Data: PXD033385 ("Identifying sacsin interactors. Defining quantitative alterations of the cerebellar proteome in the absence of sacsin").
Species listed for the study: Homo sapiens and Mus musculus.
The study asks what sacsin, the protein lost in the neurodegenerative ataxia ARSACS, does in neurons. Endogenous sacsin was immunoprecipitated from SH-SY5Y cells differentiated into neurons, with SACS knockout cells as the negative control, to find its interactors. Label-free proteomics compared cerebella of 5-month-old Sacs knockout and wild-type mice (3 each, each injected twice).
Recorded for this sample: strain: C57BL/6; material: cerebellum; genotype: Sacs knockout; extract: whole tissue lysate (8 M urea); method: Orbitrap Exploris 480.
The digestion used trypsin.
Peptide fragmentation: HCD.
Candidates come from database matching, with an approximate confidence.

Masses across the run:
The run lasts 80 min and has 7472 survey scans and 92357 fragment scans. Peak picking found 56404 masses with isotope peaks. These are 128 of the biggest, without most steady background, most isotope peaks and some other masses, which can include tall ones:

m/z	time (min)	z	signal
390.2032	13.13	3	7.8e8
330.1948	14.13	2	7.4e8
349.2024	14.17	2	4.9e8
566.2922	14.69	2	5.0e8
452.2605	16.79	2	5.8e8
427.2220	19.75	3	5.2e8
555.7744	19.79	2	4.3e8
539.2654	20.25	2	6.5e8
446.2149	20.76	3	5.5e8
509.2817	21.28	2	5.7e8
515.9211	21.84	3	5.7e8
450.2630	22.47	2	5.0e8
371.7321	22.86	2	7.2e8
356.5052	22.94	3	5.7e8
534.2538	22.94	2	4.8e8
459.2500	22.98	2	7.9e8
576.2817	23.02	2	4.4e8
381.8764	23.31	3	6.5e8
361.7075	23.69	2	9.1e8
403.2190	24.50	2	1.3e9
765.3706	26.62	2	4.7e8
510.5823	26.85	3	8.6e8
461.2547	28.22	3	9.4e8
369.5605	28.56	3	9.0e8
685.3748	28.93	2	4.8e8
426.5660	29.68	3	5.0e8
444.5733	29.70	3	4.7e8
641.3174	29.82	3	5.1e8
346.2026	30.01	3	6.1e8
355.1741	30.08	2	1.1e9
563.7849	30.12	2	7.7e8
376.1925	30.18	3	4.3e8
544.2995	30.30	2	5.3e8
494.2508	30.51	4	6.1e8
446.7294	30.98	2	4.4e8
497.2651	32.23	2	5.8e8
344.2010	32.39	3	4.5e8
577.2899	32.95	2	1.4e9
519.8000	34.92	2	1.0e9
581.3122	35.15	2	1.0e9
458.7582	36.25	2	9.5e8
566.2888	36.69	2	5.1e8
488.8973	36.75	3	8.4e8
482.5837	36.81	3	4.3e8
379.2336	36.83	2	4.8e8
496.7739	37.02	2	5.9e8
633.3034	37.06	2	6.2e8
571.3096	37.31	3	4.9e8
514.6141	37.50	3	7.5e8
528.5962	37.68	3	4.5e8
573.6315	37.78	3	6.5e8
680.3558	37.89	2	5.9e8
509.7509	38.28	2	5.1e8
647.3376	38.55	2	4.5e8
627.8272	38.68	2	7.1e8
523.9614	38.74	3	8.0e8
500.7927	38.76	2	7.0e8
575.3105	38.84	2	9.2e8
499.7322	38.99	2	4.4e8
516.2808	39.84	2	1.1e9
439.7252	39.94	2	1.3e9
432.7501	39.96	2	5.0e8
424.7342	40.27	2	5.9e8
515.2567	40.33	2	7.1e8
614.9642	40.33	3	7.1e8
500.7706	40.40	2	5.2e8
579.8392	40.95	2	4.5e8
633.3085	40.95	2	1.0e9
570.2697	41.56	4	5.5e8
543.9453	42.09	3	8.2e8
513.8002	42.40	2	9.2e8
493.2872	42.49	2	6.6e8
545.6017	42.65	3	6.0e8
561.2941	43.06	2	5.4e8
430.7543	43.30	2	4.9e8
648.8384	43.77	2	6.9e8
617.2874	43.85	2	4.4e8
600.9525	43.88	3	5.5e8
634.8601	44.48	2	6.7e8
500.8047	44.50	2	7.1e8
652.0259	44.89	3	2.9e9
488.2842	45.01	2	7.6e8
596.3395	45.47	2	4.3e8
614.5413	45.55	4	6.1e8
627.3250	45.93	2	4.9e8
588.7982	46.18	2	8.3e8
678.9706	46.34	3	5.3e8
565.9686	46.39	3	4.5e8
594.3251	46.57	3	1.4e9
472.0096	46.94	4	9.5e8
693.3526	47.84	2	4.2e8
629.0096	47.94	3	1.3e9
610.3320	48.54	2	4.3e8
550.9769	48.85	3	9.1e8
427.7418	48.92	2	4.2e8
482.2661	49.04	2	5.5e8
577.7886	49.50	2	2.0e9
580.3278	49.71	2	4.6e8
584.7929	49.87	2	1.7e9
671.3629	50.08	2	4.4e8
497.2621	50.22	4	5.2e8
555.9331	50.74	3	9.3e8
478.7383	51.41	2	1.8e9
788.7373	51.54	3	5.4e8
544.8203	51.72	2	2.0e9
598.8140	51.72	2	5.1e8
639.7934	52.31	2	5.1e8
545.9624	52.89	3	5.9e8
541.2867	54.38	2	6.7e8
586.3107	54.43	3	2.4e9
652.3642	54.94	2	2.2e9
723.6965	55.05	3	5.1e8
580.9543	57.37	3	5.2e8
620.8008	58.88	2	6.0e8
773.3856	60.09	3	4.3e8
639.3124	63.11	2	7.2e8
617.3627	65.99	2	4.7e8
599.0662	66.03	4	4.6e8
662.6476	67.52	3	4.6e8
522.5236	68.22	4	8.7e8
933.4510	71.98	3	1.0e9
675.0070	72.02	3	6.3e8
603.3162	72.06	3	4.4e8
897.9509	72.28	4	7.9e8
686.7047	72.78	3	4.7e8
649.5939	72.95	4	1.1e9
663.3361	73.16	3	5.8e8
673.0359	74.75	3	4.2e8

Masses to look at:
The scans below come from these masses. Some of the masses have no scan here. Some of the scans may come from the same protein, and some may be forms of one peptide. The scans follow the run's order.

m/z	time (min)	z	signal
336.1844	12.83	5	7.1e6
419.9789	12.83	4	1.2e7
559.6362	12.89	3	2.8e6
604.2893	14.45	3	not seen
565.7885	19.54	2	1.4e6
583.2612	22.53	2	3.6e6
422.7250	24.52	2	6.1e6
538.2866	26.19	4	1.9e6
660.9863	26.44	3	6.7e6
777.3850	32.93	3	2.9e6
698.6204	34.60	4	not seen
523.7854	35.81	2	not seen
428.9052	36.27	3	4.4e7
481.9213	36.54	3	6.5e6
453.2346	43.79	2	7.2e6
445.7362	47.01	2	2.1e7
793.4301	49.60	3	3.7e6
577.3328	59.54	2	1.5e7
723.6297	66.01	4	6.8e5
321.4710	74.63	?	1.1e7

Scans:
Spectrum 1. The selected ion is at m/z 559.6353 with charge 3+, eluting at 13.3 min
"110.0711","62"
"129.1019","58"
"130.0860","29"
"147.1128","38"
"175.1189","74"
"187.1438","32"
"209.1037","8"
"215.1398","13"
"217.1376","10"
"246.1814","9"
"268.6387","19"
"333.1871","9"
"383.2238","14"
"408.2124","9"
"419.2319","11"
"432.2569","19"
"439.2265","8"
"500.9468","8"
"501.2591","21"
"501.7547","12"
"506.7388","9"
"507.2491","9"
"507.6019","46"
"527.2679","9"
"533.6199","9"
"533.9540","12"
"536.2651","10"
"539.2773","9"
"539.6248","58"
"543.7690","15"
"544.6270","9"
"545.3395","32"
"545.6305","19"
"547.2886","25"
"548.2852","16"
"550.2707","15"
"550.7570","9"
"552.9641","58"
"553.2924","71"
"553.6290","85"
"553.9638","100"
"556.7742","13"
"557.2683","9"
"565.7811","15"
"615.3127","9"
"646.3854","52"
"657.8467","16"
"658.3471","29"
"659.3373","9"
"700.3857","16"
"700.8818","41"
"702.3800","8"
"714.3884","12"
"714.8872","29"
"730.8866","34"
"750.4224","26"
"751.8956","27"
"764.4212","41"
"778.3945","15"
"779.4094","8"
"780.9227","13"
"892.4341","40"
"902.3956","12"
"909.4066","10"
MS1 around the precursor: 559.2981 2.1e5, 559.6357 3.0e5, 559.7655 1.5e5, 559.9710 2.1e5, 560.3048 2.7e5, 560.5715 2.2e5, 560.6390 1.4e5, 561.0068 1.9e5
First choice: RNHQLENHTIVGTR at M+2
P(correct): 0.99
Protein: Ankyrin repeat and sterile alpha motif domain-containing protein 1B (Anks1b, Q8BIZ1)
What each peak is: {"110.07": "immonium H", "175.12": "y1", "268.64": "b4++", "333.19": "y3", "383.22": "y7-H2O++", "408.21": "b3", "432.26": "y4", "506.74": "b8-NH3++", "536.27": "b4", "545.34": "y5", "552.96": "p-H2O+++", "553.29": "p-NH3+++", "553.63": "p-NH3+++ M+1", "553.96": "p-NH3+++ M+2", "556.77": "b9-H2O++", "557.27": "b9-NH3++", "565.78": "b9++", "646.39": "y6", "778.39": "b6", "892.43": "b7"}

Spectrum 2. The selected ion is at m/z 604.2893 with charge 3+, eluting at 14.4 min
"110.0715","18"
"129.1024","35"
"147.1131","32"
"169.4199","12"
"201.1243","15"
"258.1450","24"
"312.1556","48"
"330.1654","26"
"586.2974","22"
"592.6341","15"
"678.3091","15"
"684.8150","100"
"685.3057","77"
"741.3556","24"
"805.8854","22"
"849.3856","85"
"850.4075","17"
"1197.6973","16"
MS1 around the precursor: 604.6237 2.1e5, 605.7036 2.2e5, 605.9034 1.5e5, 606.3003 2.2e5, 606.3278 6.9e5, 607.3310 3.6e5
First choice: ISEIPNRDGHATDEEK
P(correct): 0.90
Protein: Transforming acidic coiled-coil-containing protein 1 (Tacc1, Q6Y685)
What each peak is: {"110.07": "immonium H", "129.10": "y1-H2O", "147.11": "y1", "201.12": "b2", "258.15": "y2-H2O", "312.16": "b3-H2O", "330.17": "b3", "684.82": "y12++", "741.36": "y13++", "805.89": "y14++", "849.39": "y15++"}

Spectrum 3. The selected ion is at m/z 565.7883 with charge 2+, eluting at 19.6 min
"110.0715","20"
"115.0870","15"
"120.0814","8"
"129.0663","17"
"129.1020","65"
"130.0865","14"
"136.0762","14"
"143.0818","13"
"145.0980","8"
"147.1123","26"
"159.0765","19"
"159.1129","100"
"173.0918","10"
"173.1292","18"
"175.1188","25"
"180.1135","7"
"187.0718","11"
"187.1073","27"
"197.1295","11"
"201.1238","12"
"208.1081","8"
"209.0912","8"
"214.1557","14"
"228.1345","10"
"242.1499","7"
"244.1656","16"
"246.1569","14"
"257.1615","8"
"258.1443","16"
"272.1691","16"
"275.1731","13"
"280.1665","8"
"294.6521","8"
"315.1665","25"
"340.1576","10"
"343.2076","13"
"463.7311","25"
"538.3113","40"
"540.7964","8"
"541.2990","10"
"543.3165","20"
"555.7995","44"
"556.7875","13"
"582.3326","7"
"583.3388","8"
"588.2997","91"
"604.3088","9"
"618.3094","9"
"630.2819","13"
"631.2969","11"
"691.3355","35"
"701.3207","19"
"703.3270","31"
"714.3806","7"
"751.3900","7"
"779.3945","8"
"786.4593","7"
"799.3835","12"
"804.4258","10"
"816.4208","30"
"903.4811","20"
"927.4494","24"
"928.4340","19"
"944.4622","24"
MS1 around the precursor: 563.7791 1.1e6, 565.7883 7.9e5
First choice: SVQIDPSEQK
P(correct): 0.99
Protein: Ankyrin repeat and sterile alpha motif domain-containing protein 1B (Anks1b, Q8BIZ1)
What each peak is: {"129.10": "y1-H2O", "130.09": "y1-NH3", "147.11": "y1", "159.11": "a2", "187.11": "b2", "257.16": "y2-H2O", "258.14": "y2-NH3", "275.17": "y2", "294.65": "y5++", "315.17": "b3", "463.73": "y8-H2O++", "556.79": "p-H2O++", "588.30": "y5", "703.33": "y6", "799.38": "y7-NH3", "816.42": "y7", "927.45": "y8-NH3", "944.46": "y8"}

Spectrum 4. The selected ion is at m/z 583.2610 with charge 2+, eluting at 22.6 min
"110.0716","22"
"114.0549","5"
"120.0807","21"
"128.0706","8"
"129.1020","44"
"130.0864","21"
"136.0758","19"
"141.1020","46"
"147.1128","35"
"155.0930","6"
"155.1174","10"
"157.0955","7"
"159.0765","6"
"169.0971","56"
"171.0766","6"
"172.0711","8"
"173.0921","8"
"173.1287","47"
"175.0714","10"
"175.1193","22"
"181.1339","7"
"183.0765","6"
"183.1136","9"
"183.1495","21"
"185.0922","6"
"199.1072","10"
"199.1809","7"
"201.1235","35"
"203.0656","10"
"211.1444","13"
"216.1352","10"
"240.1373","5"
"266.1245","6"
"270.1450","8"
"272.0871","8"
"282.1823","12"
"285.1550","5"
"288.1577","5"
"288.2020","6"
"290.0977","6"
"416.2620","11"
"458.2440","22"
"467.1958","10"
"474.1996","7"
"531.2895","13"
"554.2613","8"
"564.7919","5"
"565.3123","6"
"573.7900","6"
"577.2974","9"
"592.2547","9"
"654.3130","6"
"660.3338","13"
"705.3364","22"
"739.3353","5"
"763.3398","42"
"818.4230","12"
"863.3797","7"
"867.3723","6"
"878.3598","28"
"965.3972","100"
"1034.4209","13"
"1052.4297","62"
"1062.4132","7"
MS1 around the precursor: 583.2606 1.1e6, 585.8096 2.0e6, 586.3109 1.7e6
First choice: LSSDCEDQIR
P(correct): 0.99
Protein: Golgi apparatus protein 1 (Glg1, Q61543)
What each peak is: {"173.13": "a2", "175.07": "internal SS", "175.12": "y1", "183.11": "b2-H2O", "201.12": "b2", "203.07": "internal SD", "270.15": "b3-H2O", "272.09": "internal SSD-H2O", "288.16": "b3", "288.20": "y2", "290.10": "internal SSD", "416.26": "y3", "474.20": "y8-H2O++", "531.29": "y4", "660.33": "y5", "763.34": "y6", "878.36": "y7", "965.40": "y8", "1034.42": "y9-H2O", "1052.43": "y9"}

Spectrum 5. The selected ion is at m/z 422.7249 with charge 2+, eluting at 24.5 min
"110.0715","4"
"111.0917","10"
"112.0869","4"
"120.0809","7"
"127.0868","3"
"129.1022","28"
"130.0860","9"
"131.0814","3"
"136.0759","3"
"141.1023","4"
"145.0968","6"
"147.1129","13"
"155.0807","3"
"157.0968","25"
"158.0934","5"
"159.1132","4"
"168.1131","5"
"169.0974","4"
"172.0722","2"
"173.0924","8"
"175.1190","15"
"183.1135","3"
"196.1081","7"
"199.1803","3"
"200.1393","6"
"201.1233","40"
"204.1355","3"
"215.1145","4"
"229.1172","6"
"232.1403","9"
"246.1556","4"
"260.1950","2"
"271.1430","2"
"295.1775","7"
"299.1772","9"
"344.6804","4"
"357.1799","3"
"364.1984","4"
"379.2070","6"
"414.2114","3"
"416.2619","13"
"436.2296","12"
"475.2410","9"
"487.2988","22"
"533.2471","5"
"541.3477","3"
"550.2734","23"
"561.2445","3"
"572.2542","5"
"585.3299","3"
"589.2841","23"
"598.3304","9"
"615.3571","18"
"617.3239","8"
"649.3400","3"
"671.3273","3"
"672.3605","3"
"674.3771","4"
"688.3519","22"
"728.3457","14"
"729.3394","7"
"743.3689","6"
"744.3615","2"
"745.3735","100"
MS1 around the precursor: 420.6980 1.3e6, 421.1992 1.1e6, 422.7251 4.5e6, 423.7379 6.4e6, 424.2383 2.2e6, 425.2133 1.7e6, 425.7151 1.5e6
First choice: VGAWGAAGR
P(correct): 0.99
Protein: ADP-ribose glycohydrolase MACROD1 (Macrod1, Q922B1)
What each peak is: {"112.09": "immonium R-NH3", "129.10": "a2", "157.10": "b2", "158.09": "y1-NH3", "175.12": "y1", "200.14": "a3", "215.11": "y2-NH3", "232.14": "y2", "344.68": "y7++", "414.21": "b4", "671.33": "y7-NH3", "688.35": "y7", "728.35": "y8-NH3", "745.37": "y8"}

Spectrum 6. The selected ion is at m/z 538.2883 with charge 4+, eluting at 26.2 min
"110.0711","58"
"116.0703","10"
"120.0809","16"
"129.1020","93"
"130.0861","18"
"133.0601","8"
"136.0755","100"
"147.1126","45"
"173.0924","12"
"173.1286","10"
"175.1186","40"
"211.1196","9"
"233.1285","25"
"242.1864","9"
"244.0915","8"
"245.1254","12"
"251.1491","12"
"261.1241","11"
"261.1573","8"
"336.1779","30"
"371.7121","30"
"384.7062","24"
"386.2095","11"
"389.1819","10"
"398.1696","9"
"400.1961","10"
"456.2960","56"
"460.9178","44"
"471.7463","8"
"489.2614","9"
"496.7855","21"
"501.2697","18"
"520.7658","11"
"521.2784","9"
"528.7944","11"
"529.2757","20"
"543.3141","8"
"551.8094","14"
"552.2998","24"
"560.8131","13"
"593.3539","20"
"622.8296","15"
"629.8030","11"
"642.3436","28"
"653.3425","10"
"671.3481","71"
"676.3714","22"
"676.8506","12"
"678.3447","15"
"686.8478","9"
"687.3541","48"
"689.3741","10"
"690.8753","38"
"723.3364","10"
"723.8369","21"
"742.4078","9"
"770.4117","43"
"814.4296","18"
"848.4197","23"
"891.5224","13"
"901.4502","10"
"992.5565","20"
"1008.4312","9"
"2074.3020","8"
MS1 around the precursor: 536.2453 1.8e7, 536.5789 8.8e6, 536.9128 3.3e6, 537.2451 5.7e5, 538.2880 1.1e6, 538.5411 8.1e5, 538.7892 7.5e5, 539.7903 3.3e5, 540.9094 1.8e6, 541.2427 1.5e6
First choice: KREAADVPYQTGQLHPAIR
P(correct): 0.90
Protein: Receptor-type tyrosine-protein phosphatase mu (Ptprm, P28828)
What each peak is: {"110.07": "immonium H", "136.08": "immonium Y", "175.12": "y1", "233.13": "internal PY-CO", "251.15": "internal LH", "261.12": "internal PY", "336.18": "b6++", "389.18": "internal PYQ", "456.30": "y4", "460.92": "y12+++", "496.79": "y9++", "551.81": "y10-H2O++", "552.30": "y10-NH3++", "560.81": "y10++", "593.35": "y5", "642.34": "y11++", "653.34": "b6-H2O", "671.35": "b6", "690.88": "y12++", "770.41": "b7", "891.52": "y8", "992.56": "y9"}

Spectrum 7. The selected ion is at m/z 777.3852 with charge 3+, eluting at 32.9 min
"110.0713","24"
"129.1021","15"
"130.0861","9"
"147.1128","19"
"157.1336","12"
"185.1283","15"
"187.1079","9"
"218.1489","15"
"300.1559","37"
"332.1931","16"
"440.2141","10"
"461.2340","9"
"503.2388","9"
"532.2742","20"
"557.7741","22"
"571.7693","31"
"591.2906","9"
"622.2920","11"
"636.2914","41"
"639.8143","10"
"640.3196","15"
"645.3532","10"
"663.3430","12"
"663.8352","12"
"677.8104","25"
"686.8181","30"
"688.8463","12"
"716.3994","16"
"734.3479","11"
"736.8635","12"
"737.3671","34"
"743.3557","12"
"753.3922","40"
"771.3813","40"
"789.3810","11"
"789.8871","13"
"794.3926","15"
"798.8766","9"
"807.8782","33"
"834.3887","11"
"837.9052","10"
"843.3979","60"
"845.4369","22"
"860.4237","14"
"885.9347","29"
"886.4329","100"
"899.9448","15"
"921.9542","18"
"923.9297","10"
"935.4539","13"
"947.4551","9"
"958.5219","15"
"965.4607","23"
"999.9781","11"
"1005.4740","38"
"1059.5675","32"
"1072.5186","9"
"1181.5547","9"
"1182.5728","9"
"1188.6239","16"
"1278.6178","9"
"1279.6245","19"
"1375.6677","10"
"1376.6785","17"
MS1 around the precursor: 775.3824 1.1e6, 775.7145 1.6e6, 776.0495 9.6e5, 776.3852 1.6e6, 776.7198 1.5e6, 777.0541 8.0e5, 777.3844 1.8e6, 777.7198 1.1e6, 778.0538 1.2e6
First choice: IVDRPGDHDHETLEAIAENAK
P(correct): 0.99
Protein: CCA tRNA nucleotidyltransferase 1, mitochondrial (Trnt1, Q8K1J6)
What each peak is: {"110.07": "immonium H", "129.10": "y1-H2O", "130.09": "y1-NH3", "147.11": "y1", "218.15": "y2", "332.19": "y3", "461.23": "y4", "503.24": "b9++", "532.27": "y5", "571.77": "b10++", "636.29": "b11++", "645.35": "y6", "663.34": "y12++", "677.81": "b12-H2O++", "686.82": "b12++", "716.40": "y7", "734.35": "b13-H2O++", "743.36": "b13++", "753.39": "b7", "771.38": "p-H2O+++", "789.38": "y14++", "789.89": "y14++ M+1", "798.88": "b14-H2O++", "807.88": "b14++", "834.39": "b15-H2O++", "843.40": "b15++", "845.44": "y8", "899.94": "b16++", "923.93": "y17++", "935.45": "b17++", "958.52": "y9", "999.98": "b18++", "1005.47": "b9", "1059.57": "y10", "1188.62": "y11"}
Apparently also in the isolation window: LADVSAPSGGPPPPHSPYSGPPSR/3 at m/z 776.38, with b2 185.13, b3 300.16, y8 860.42, y9 947.46, y12 1278.62, y13 1375.67

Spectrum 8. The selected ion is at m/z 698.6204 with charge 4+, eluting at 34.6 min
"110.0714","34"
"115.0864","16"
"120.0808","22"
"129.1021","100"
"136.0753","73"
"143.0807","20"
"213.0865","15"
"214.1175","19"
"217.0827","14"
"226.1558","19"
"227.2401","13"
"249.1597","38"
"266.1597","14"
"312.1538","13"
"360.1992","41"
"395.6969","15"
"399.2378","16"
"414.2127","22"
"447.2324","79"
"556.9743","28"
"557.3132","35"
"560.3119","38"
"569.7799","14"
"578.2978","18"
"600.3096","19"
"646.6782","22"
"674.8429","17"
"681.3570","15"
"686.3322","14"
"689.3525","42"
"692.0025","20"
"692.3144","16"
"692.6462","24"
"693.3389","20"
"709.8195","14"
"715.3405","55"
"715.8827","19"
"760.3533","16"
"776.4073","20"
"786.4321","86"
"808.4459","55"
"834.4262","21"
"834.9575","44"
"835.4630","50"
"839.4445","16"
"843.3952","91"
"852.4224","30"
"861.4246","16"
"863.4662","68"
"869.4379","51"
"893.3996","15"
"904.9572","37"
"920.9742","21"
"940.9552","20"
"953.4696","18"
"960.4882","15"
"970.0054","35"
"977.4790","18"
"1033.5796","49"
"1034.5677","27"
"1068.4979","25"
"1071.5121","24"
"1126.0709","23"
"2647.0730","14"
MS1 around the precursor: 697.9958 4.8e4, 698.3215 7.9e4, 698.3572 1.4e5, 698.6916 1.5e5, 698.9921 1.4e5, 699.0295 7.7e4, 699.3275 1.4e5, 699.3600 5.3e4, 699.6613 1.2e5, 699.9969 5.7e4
First choice: YIHKPTNPDGPPLAEQPKPLYPYR
P(correct): 0.90
Protein: Centrosomal protein of 76 kDa (Cep76, Q0VEJ0)
What each peak is: {"110.07": "immonium H", "136.08": "immonium Y", "249.16": "a2", "414.21": "b3", "556.97": "y14+++", "557.31": "y14+++ M+1", "646.68": "y17+++", "681.36": "y11++", "715.88": "b13++", "786.43": "y13++", "834.96": "y14++", "835.46": "y14++ M+1", "863.47": "y15++", "920.97": "y16++", "1033.58": "y8"}

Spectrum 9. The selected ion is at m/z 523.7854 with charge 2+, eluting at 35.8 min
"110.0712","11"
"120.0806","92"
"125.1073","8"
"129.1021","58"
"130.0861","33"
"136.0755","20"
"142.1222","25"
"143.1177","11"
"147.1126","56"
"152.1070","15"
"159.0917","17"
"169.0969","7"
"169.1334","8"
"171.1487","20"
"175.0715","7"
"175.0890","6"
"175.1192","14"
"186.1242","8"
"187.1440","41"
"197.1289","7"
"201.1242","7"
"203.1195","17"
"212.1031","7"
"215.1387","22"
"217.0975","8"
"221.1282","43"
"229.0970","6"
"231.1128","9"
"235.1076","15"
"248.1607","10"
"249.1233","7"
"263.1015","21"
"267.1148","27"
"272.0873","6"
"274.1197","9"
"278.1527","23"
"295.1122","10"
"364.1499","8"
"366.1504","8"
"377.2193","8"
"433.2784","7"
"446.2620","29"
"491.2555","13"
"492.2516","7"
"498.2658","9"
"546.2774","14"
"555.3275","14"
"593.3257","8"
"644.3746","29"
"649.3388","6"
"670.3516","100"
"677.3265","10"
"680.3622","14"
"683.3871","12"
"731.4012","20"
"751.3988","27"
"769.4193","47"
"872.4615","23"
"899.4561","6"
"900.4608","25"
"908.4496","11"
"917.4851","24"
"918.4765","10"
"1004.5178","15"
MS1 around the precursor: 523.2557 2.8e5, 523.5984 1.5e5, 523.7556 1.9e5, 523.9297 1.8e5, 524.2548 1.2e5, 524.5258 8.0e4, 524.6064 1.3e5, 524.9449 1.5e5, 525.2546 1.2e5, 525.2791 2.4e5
First choice: RGIIDDVMK
P(correct): 0.99
Protein: Centrosomal protein of 76 kDa (Cep76, Q0VEJ0)
What each peak is: {"129.10": "y1-H2O", "130.09": "y1-NH3", "147.11": "y1", "278.15": "y2", "377.22": "y3", "492.25": "y4", "555.33": "b5", "670.35": "b6", "769.42": "b7", "872.46": "y8-H2O", "900.46": "b8"}
Apparently also in the isolation window: M(ox)FASFPTTK/2 at m/z 523.25, with y2 248.16, b2 295.11, b3 366.15, y4 446.26, y5 593.33, y6 680.36, y7 751.40

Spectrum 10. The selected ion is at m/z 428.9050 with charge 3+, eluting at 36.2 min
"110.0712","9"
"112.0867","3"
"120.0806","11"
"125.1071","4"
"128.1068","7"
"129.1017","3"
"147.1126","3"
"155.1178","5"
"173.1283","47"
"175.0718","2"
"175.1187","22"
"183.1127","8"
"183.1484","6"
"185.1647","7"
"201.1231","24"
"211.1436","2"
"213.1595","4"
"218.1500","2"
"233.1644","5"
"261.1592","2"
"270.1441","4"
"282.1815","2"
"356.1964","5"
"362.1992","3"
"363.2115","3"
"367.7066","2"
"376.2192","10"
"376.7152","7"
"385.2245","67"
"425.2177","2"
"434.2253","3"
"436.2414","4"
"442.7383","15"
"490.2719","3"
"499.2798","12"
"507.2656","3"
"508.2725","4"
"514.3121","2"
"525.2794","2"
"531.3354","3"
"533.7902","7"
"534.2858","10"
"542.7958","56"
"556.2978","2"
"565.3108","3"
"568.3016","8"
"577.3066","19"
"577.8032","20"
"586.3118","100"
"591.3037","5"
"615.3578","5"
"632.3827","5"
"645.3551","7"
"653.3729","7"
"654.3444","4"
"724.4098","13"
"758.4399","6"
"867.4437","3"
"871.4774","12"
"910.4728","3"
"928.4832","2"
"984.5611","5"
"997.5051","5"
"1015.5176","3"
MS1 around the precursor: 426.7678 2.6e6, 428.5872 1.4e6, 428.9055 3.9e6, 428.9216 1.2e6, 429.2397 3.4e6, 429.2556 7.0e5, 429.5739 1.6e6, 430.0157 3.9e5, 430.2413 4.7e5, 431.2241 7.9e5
First choice: LSSLDHTSIRR
P(correct): 0.99
Protein: Cytochrome c1, heme protein, mitochondrial (Cyc1, Q9D0M3)
What each peak is: {"110.07": "immonium H", "112.09": "immonium R-NH3", "173.13": "a2", "175.07": "internal SS", "175.12": "y1", "183.11": "b2-H2O", "201.12": "b2", "270.14": "b3-H2O", "362.20": "y9+++", "376.22": "y6-H2O++", "376.72": "y6-NH3++", "385.22": "y6++", "434.23": "y7-NH3++", "442.74": "y7++", "490.27": "y8-H2O++", "499.28": "y8++", "514.31": "y4-NH3", "531.34": "y4", "533.79": "y9-H2O++", "534.29": "y9-NH3++", "542.80": "y9++", "577.31": "y10-H2O++", "577.80": "y10-NH3++", "586.31": "y10++", "615.36": "y5-NH3", "632.38": "y5", "867.44": "y7-NH3"}

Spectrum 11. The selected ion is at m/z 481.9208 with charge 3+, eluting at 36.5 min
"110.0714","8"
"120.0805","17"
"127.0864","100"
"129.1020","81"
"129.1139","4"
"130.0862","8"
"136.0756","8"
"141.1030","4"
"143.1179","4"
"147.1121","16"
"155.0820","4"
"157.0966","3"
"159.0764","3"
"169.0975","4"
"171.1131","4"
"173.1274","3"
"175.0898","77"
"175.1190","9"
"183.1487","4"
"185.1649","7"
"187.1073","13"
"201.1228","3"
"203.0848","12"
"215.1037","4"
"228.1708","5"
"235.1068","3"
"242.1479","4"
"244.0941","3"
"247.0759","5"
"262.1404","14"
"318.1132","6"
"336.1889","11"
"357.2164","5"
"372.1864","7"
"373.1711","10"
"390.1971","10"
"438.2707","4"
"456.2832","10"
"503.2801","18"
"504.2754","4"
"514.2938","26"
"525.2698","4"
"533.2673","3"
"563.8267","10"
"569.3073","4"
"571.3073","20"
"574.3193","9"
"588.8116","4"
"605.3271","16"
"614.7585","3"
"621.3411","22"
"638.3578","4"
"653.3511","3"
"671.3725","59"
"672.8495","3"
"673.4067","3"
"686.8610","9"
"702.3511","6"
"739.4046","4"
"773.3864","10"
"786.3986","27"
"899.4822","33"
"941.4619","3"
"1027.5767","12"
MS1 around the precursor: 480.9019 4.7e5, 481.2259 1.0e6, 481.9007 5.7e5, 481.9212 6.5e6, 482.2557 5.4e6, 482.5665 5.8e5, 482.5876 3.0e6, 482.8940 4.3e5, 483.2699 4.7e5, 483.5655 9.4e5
First choice: AMDVKLDPALQDK
P(correct): 0.99
Protein: Golgi apparatus protein 1 (Glg1, Q61543)
What each peak is: {"129.10": "y1-H2O", "130.09": "y1-NH3", "141.10": "internal PA-CO", "147.11": "y1", "169.10": "internal PA", "175.09": "a2", "187.11": "internal DV-CO", "203.08": "b2", "215.10": "internal DV", "228.17": "internal VK", "242.15": "internal LQ", "244.09": "internal QD", "247.08": "internal MD", "262.14": "y2", "318.11": "b3", "336.19": "y6++", "372.19": "y3-H2O", "373.17": "y3-NH3", "390.20": "y3", "456.28": "internal DVKL", "503.28": "y4", "514.29": "y9++", "525.27": "internal PALQD", "563.83": "y10++", "574.32": "y5", "621.34": "y11++", "671.37": "y6", "686.86": "y12++", "773.39": "b7", "786.40": "y7", "899.48": "y8", "1027.58": "y9"}

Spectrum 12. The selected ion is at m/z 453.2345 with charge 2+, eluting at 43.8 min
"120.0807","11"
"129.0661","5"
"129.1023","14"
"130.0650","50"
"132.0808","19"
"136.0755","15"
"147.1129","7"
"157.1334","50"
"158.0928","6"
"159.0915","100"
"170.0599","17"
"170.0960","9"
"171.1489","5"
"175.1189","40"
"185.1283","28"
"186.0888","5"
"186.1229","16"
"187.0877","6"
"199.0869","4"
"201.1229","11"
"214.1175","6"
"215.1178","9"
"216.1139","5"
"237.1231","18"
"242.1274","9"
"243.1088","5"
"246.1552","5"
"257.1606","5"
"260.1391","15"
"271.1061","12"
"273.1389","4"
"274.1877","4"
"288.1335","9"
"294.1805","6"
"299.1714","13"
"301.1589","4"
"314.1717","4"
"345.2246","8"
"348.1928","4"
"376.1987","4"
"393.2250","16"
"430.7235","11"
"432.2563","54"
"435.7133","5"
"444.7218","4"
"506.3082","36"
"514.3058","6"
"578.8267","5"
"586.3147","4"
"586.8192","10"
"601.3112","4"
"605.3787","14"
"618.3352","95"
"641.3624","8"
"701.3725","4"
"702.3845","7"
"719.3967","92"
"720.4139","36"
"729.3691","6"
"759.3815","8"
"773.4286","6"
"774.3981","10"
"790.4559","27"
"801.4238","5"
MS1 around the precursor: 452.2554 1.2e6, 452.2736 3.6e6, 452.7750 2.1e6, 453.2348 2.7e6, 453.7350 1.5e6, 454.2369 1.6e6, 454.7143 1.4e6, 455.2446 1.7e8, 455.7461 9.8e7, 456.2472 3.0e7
First choice: WTWSAVR
P(correct): 0.99
Protein: Transforming acidic coiled-coil-containing protein 1 (Tacc1, Q6Y685)
What each peak is: {"158.09": "y1-NH3", "159.09": "immonium W", "175.12": "y1", "257.16": "y2-NH3", "260.14": "a2", "274.19": "y2", "288.13": "b2", "301.16": "y5-NH3++", "345.22": "y3", "432.26": "y4", "444.72": "p-NH3++", "601.31": "y5-NH3", "618.34": "y5", "701.37": "y6-H2O"}
Apparently also in the isolation window: LANVLFAR/2 at m/z 452.27, with b2 185.13, y2 246.16, b3 299.17, y3 393.23, y4 506.31, y5 605.38, y7 790.46

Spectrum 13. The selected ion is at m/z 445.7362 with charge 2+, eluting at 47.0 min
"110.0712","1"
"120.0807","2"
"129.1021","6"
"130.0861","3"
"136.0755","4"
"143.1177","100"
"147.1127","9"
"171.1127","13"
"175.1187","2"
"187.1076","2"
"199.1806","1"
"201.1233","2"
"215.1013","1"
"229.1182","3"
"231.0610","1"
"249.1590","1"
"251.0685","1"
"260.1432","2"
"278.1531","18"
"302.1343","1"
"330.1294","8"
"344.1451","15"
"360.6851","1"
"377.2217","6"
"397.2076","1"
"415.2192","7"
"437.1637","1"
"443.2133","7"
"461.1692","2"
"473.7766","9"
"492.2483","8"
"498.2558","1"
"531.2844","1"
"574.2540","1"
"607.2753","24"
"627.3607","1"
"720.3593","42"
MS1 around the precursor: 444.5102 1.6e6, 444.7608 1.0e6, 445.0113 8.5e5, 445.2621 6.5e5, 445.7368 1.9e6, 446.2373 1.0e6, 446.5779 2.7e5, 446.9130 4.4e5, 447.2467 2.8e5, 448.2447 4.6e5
Against scan 9, the neutral mass is about 156.10 Da lighter. Shared peaks include that scan's y1, y2, y3 and y4.
First choice: GIIDDVMK
P(correct): 0.99
Protein: Centrosomal protein of 76 kDa (Cep76, Q0VEJ0)
What each peak is: {"129.10": "y1-H2O", "130.09": "y1-NH3", "143.12": "a2", "147.11": "y1", "171.11": "b2", "187.11": "internal DV-CO", "201.12": "internal ID-CO", "215.10": "internal DV", "229.12": "internal ID", "231.06": "internal DD", "260.14": "y2-H2O", "278.15": "y2", "330.13": "internal DDV", "344.15": "internal IDD", "360.69": "y6++", "377.22": "y3", "443.21": "internal IDDV", "461.17": "internal DDVM", "492.25": "y4", "607.28": "y5", "720.36": "y6"}

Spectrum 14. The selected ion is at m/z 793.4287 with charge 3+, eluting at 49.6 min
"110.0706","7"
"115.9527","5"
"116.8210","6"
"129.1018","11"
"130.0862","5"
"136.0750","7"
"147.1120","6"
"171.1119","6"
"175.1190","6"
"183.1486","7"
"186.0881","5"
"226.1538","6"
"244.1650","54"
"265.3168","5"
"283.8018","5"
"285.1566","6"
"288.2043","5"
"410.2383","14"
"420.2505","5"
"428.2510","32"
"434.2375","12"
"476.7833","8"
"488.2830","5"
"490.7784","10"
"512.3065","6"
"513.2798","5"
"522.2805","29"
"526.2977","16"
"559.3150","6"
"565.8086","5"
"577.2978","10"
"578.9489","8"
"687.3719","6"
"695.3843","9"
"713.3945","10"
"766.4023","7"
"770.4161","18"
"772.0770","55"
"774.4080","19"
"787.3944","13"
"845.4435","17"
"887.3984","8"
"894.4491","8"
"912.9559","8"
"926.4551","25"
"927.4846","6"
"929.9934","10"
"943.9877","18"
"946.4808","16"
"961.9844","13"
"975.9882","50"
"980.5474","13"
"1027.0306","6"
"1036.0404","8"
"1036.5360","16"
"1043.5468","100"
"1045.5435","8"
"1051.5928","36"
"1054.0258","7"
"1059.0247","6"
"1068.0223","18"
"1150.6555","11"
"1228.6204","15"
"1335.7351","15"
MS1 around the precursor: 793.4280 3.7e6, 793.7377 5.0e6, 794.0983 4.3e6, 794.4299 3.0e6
First choice: YVIHTVGPIAVGQPTASQAAELR
P(correct): 0.99
Protein: ADP-ribose glycohydrolase MACROD1 (Macrod1, Q922B1)
What each peak is: {"110.07": "immonium H", "136.08": "immonium Y", "171.11": "internal AV", "175.12": "y1", "186.09": "internal GQ", "285.16": "internal VGQ", "288.20": "y2", "434.24": "b8++", "488.28": "y4", "490.78": "b9++", "513.28": "b4", "522.28": "y10++", "526.30": "b10++", "559.32": "y5", "577.30": "y11-H2O++", "687.37": "y6", "695.38": "b6-H2O", "713.39": "b6", "770.42": "b7", "774.41": "y7", "845.44": "y8", "946.48": "y9", "980.55": "b9", "1043.55": "y10", "1051.59": "b10", "1150.66": "b11", "1228.62": "y12", "1335.74": "b13"}

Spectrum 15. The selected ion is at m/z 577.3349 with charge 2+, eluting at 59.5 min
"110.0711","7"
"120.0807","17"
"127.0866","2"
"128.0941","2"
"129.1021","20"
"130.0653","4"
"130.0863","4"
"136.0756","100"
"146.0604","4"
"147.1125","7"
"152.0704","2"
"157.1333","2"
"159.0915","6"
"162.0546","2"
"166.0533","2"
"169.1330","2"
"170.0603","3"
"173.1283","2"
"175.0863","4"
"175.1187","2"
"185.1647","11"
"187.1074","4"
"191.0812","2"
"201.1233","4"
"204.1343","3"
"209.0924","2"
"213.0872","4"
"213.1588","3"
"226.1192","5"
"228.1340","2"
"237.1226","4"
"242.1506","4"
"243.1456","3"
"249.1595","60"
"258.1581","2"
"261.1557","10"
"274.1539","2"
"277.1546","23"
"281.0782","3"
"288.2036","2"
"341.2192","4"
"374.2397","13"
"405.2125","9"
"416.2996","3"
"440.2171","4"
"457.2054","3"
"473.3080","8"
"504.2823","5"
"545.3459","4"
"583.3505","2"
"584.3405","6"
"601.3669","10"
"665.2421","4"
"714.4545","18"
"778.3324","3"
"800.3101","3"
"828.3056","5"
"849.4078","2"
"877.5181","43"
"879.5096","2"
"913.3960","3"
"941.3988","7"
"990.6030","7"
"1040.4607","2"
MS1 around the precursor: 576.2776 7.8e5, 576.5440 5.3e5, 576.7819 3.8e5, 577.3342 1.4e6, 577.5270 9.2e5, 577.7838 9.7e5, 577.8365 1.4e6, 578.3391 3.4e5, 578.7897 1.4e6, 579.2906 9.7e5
First choice: YLYLQVLGGK
P(correct): 0.99
Protein: Centrosomal protein of 76 kDa (Cep76, Q0VEJ0)
What each peak is: {"129.10": "y1-H2O", "130.09": "y1-NH3", "136.08": "immonium Y", "147.11": "y1", "185.16": "internal VL-CO", "187.11": "y2-NH3", "204.13": "y2", "213.16": "internal VL", "228.13": "internal QV", "242.15": "internal LQ", "243.15": "y3-H2O", "249.16": "a2", "261.16": "y3", "277.15": "b2", "341.22": "internal LQV", "374.24": "y4", "405.21": "internal YLQ", "440.22": "b3", "473.31": "y5", "504.28": "internal YLQV", "584.34": "y6-NH3", "601.37": "y6", "714.45": "y7", "877.52": "y8", "990.60": "y9"}

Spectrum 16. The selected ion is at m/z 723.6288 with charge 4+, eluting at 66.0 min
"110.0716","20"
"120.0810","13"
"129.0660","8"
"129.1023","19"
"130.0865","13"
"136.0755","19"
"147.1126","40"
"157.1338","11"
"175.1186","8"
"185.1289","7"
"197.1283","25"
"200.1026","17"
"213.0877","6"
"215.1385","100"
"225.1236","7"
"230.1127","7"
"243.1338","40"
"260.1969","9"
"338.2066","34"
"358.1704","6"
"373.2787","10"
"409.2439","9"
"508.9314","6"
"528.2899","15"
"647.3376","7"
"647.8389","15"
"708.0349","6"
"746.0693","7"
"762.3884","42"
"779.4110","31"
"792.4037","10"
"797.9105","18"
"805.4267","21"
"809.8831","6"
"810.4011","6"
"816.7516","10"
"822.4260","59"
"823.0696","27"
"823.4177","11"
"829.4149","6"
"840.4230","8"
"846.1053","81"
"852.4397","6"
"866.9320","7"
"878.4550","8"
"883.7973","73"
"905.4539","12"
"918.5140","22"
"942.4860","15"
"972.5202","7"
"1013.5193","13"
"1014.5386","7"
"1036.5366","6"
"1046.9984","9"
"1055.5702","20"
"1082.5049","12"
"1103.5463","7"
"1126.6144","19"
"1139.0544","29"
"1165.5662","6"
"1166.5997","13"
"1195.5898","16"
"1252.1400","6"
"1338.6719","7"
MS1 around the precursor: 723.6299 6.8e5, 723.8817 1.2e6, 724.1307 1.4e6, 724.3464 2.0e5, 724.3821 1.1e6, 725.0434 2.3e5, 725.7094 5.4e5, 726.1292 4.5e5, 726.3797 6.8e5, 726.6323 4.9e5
First choice: EILAETIREELAPDQQHLSTEDLIK
P(correct): 0.99
Protein: Centrosomal protein of 76 kDa (Cep76, Q0VEJ0)
What each peak is: {"110.07": "immonium H", "129.10": "y1-H2O", "130.09": "y1-NH3", "147.11": "y1", "157.13": "internal LA-CO", "185.13": "internal LA", "213.09": "internal PD", "215.14": "a2", "225.12": "b2-H2O", "243.13": "b2", "260.20": "y2", "338.21": "b3-H2O", "373.28": "y3", "409.24": "b4-H2O", "528.29": "b9++", "647.34": "y11-H2O++", "647.84": "y11-NH3++", "708.03": "y18+++", "762.39": "y13++", "779.41": "y20+++", "797.91": "y14++", "805.43": "y7", "822.43": "y21+++", "840.42": "b22+++", "846.11": "y22+++", "883.80": "y23+++", "918.51": "y8", "1055.57": "b9", "1166.60": "b10-H2O"}

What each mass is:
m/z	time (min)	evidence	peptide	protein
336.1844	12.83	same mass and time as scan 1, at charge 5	RNHQLENHTIVGTR at M+2	Anks1b
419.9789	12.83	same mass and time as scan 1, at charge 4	RNHQLENHTIVGTR at M+2	Anks1b
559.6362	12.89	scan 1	RNHQLENHTIVGTR at M+2	Anks1b
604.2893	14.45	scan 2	ISEIPNRDGHATDEEK	Tacc1
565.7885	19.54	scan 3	SVQIDPSEQK	Anks1b
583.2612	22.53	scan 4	LSSDCEDQIR	Glg1
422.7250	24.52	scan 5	VGAWGAAGR	Macrod1
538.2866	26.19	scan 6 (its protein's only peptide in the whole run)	KREAADVPYQTGQLHPAIR	Ptprm (rests on one peptide)
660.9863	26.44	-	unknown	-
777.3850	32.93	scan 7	IVDRPGDHDHETLEAIAENAK	Trnt1
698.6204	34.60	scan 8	YIHKPTNPDGPPLAEQPKPLYPYR	Cep76
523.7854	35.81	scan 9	RGIIDDVMK	Cep76
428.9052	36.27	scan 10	LSSLDHTSIRR	Cyc1
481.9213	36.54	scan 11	AMDVKLDPALQDK	Glg1
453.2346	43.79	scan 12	WTWSAVR	Tacc1
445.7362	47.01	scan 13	GIIDDVMK	Cep76
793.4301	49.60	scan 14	YVIHTVGPIAVGQPTASQAAELR	Macrod1
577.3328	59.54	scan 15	YLYLQVLGGK	Cep76
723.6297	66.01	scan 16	EILAETIREELAPDQQHLSTEDLIK	Cep76
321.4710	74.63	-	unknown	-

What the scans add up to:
- Scans 1 and 3: 2 peptides of Ankyrin repeat and sterile alpha motif domain-containing protein 1B (Anks1b, Q8BIZ1). These scans cover residues 677-690 and 1222-1231 of its 1259 residues.
- Scans 2 and 12: 2 peptides of Transforming acidic coiled-coil-containing protein 1 (Tacc1, Q6Y685). These scans cover residues 17-23 and 490-505 of its 774 residues.
- Scans 4 and 11: 2 peptides of Golgi apparatus protein 1 (Glg1, Q61543). These scans cover residues 622-634 and 976-985 of its 1175 residues.
- Scans 5 and 14: 2 peptides of ADP-ribose glycohydrolase MACROD1 (Macrod1, Q922B1). These scans cover residues 61-69 and 220-242 of its 323 residues.
- Scans 8, 9, 13, 15 and 16: 5 peptides of Centrosomal protein of 76 kDa (Cep76, Q0VEJ0). These scans cover residues 30-54, 59-67, 107-116 and 431-454 of its 659 residues.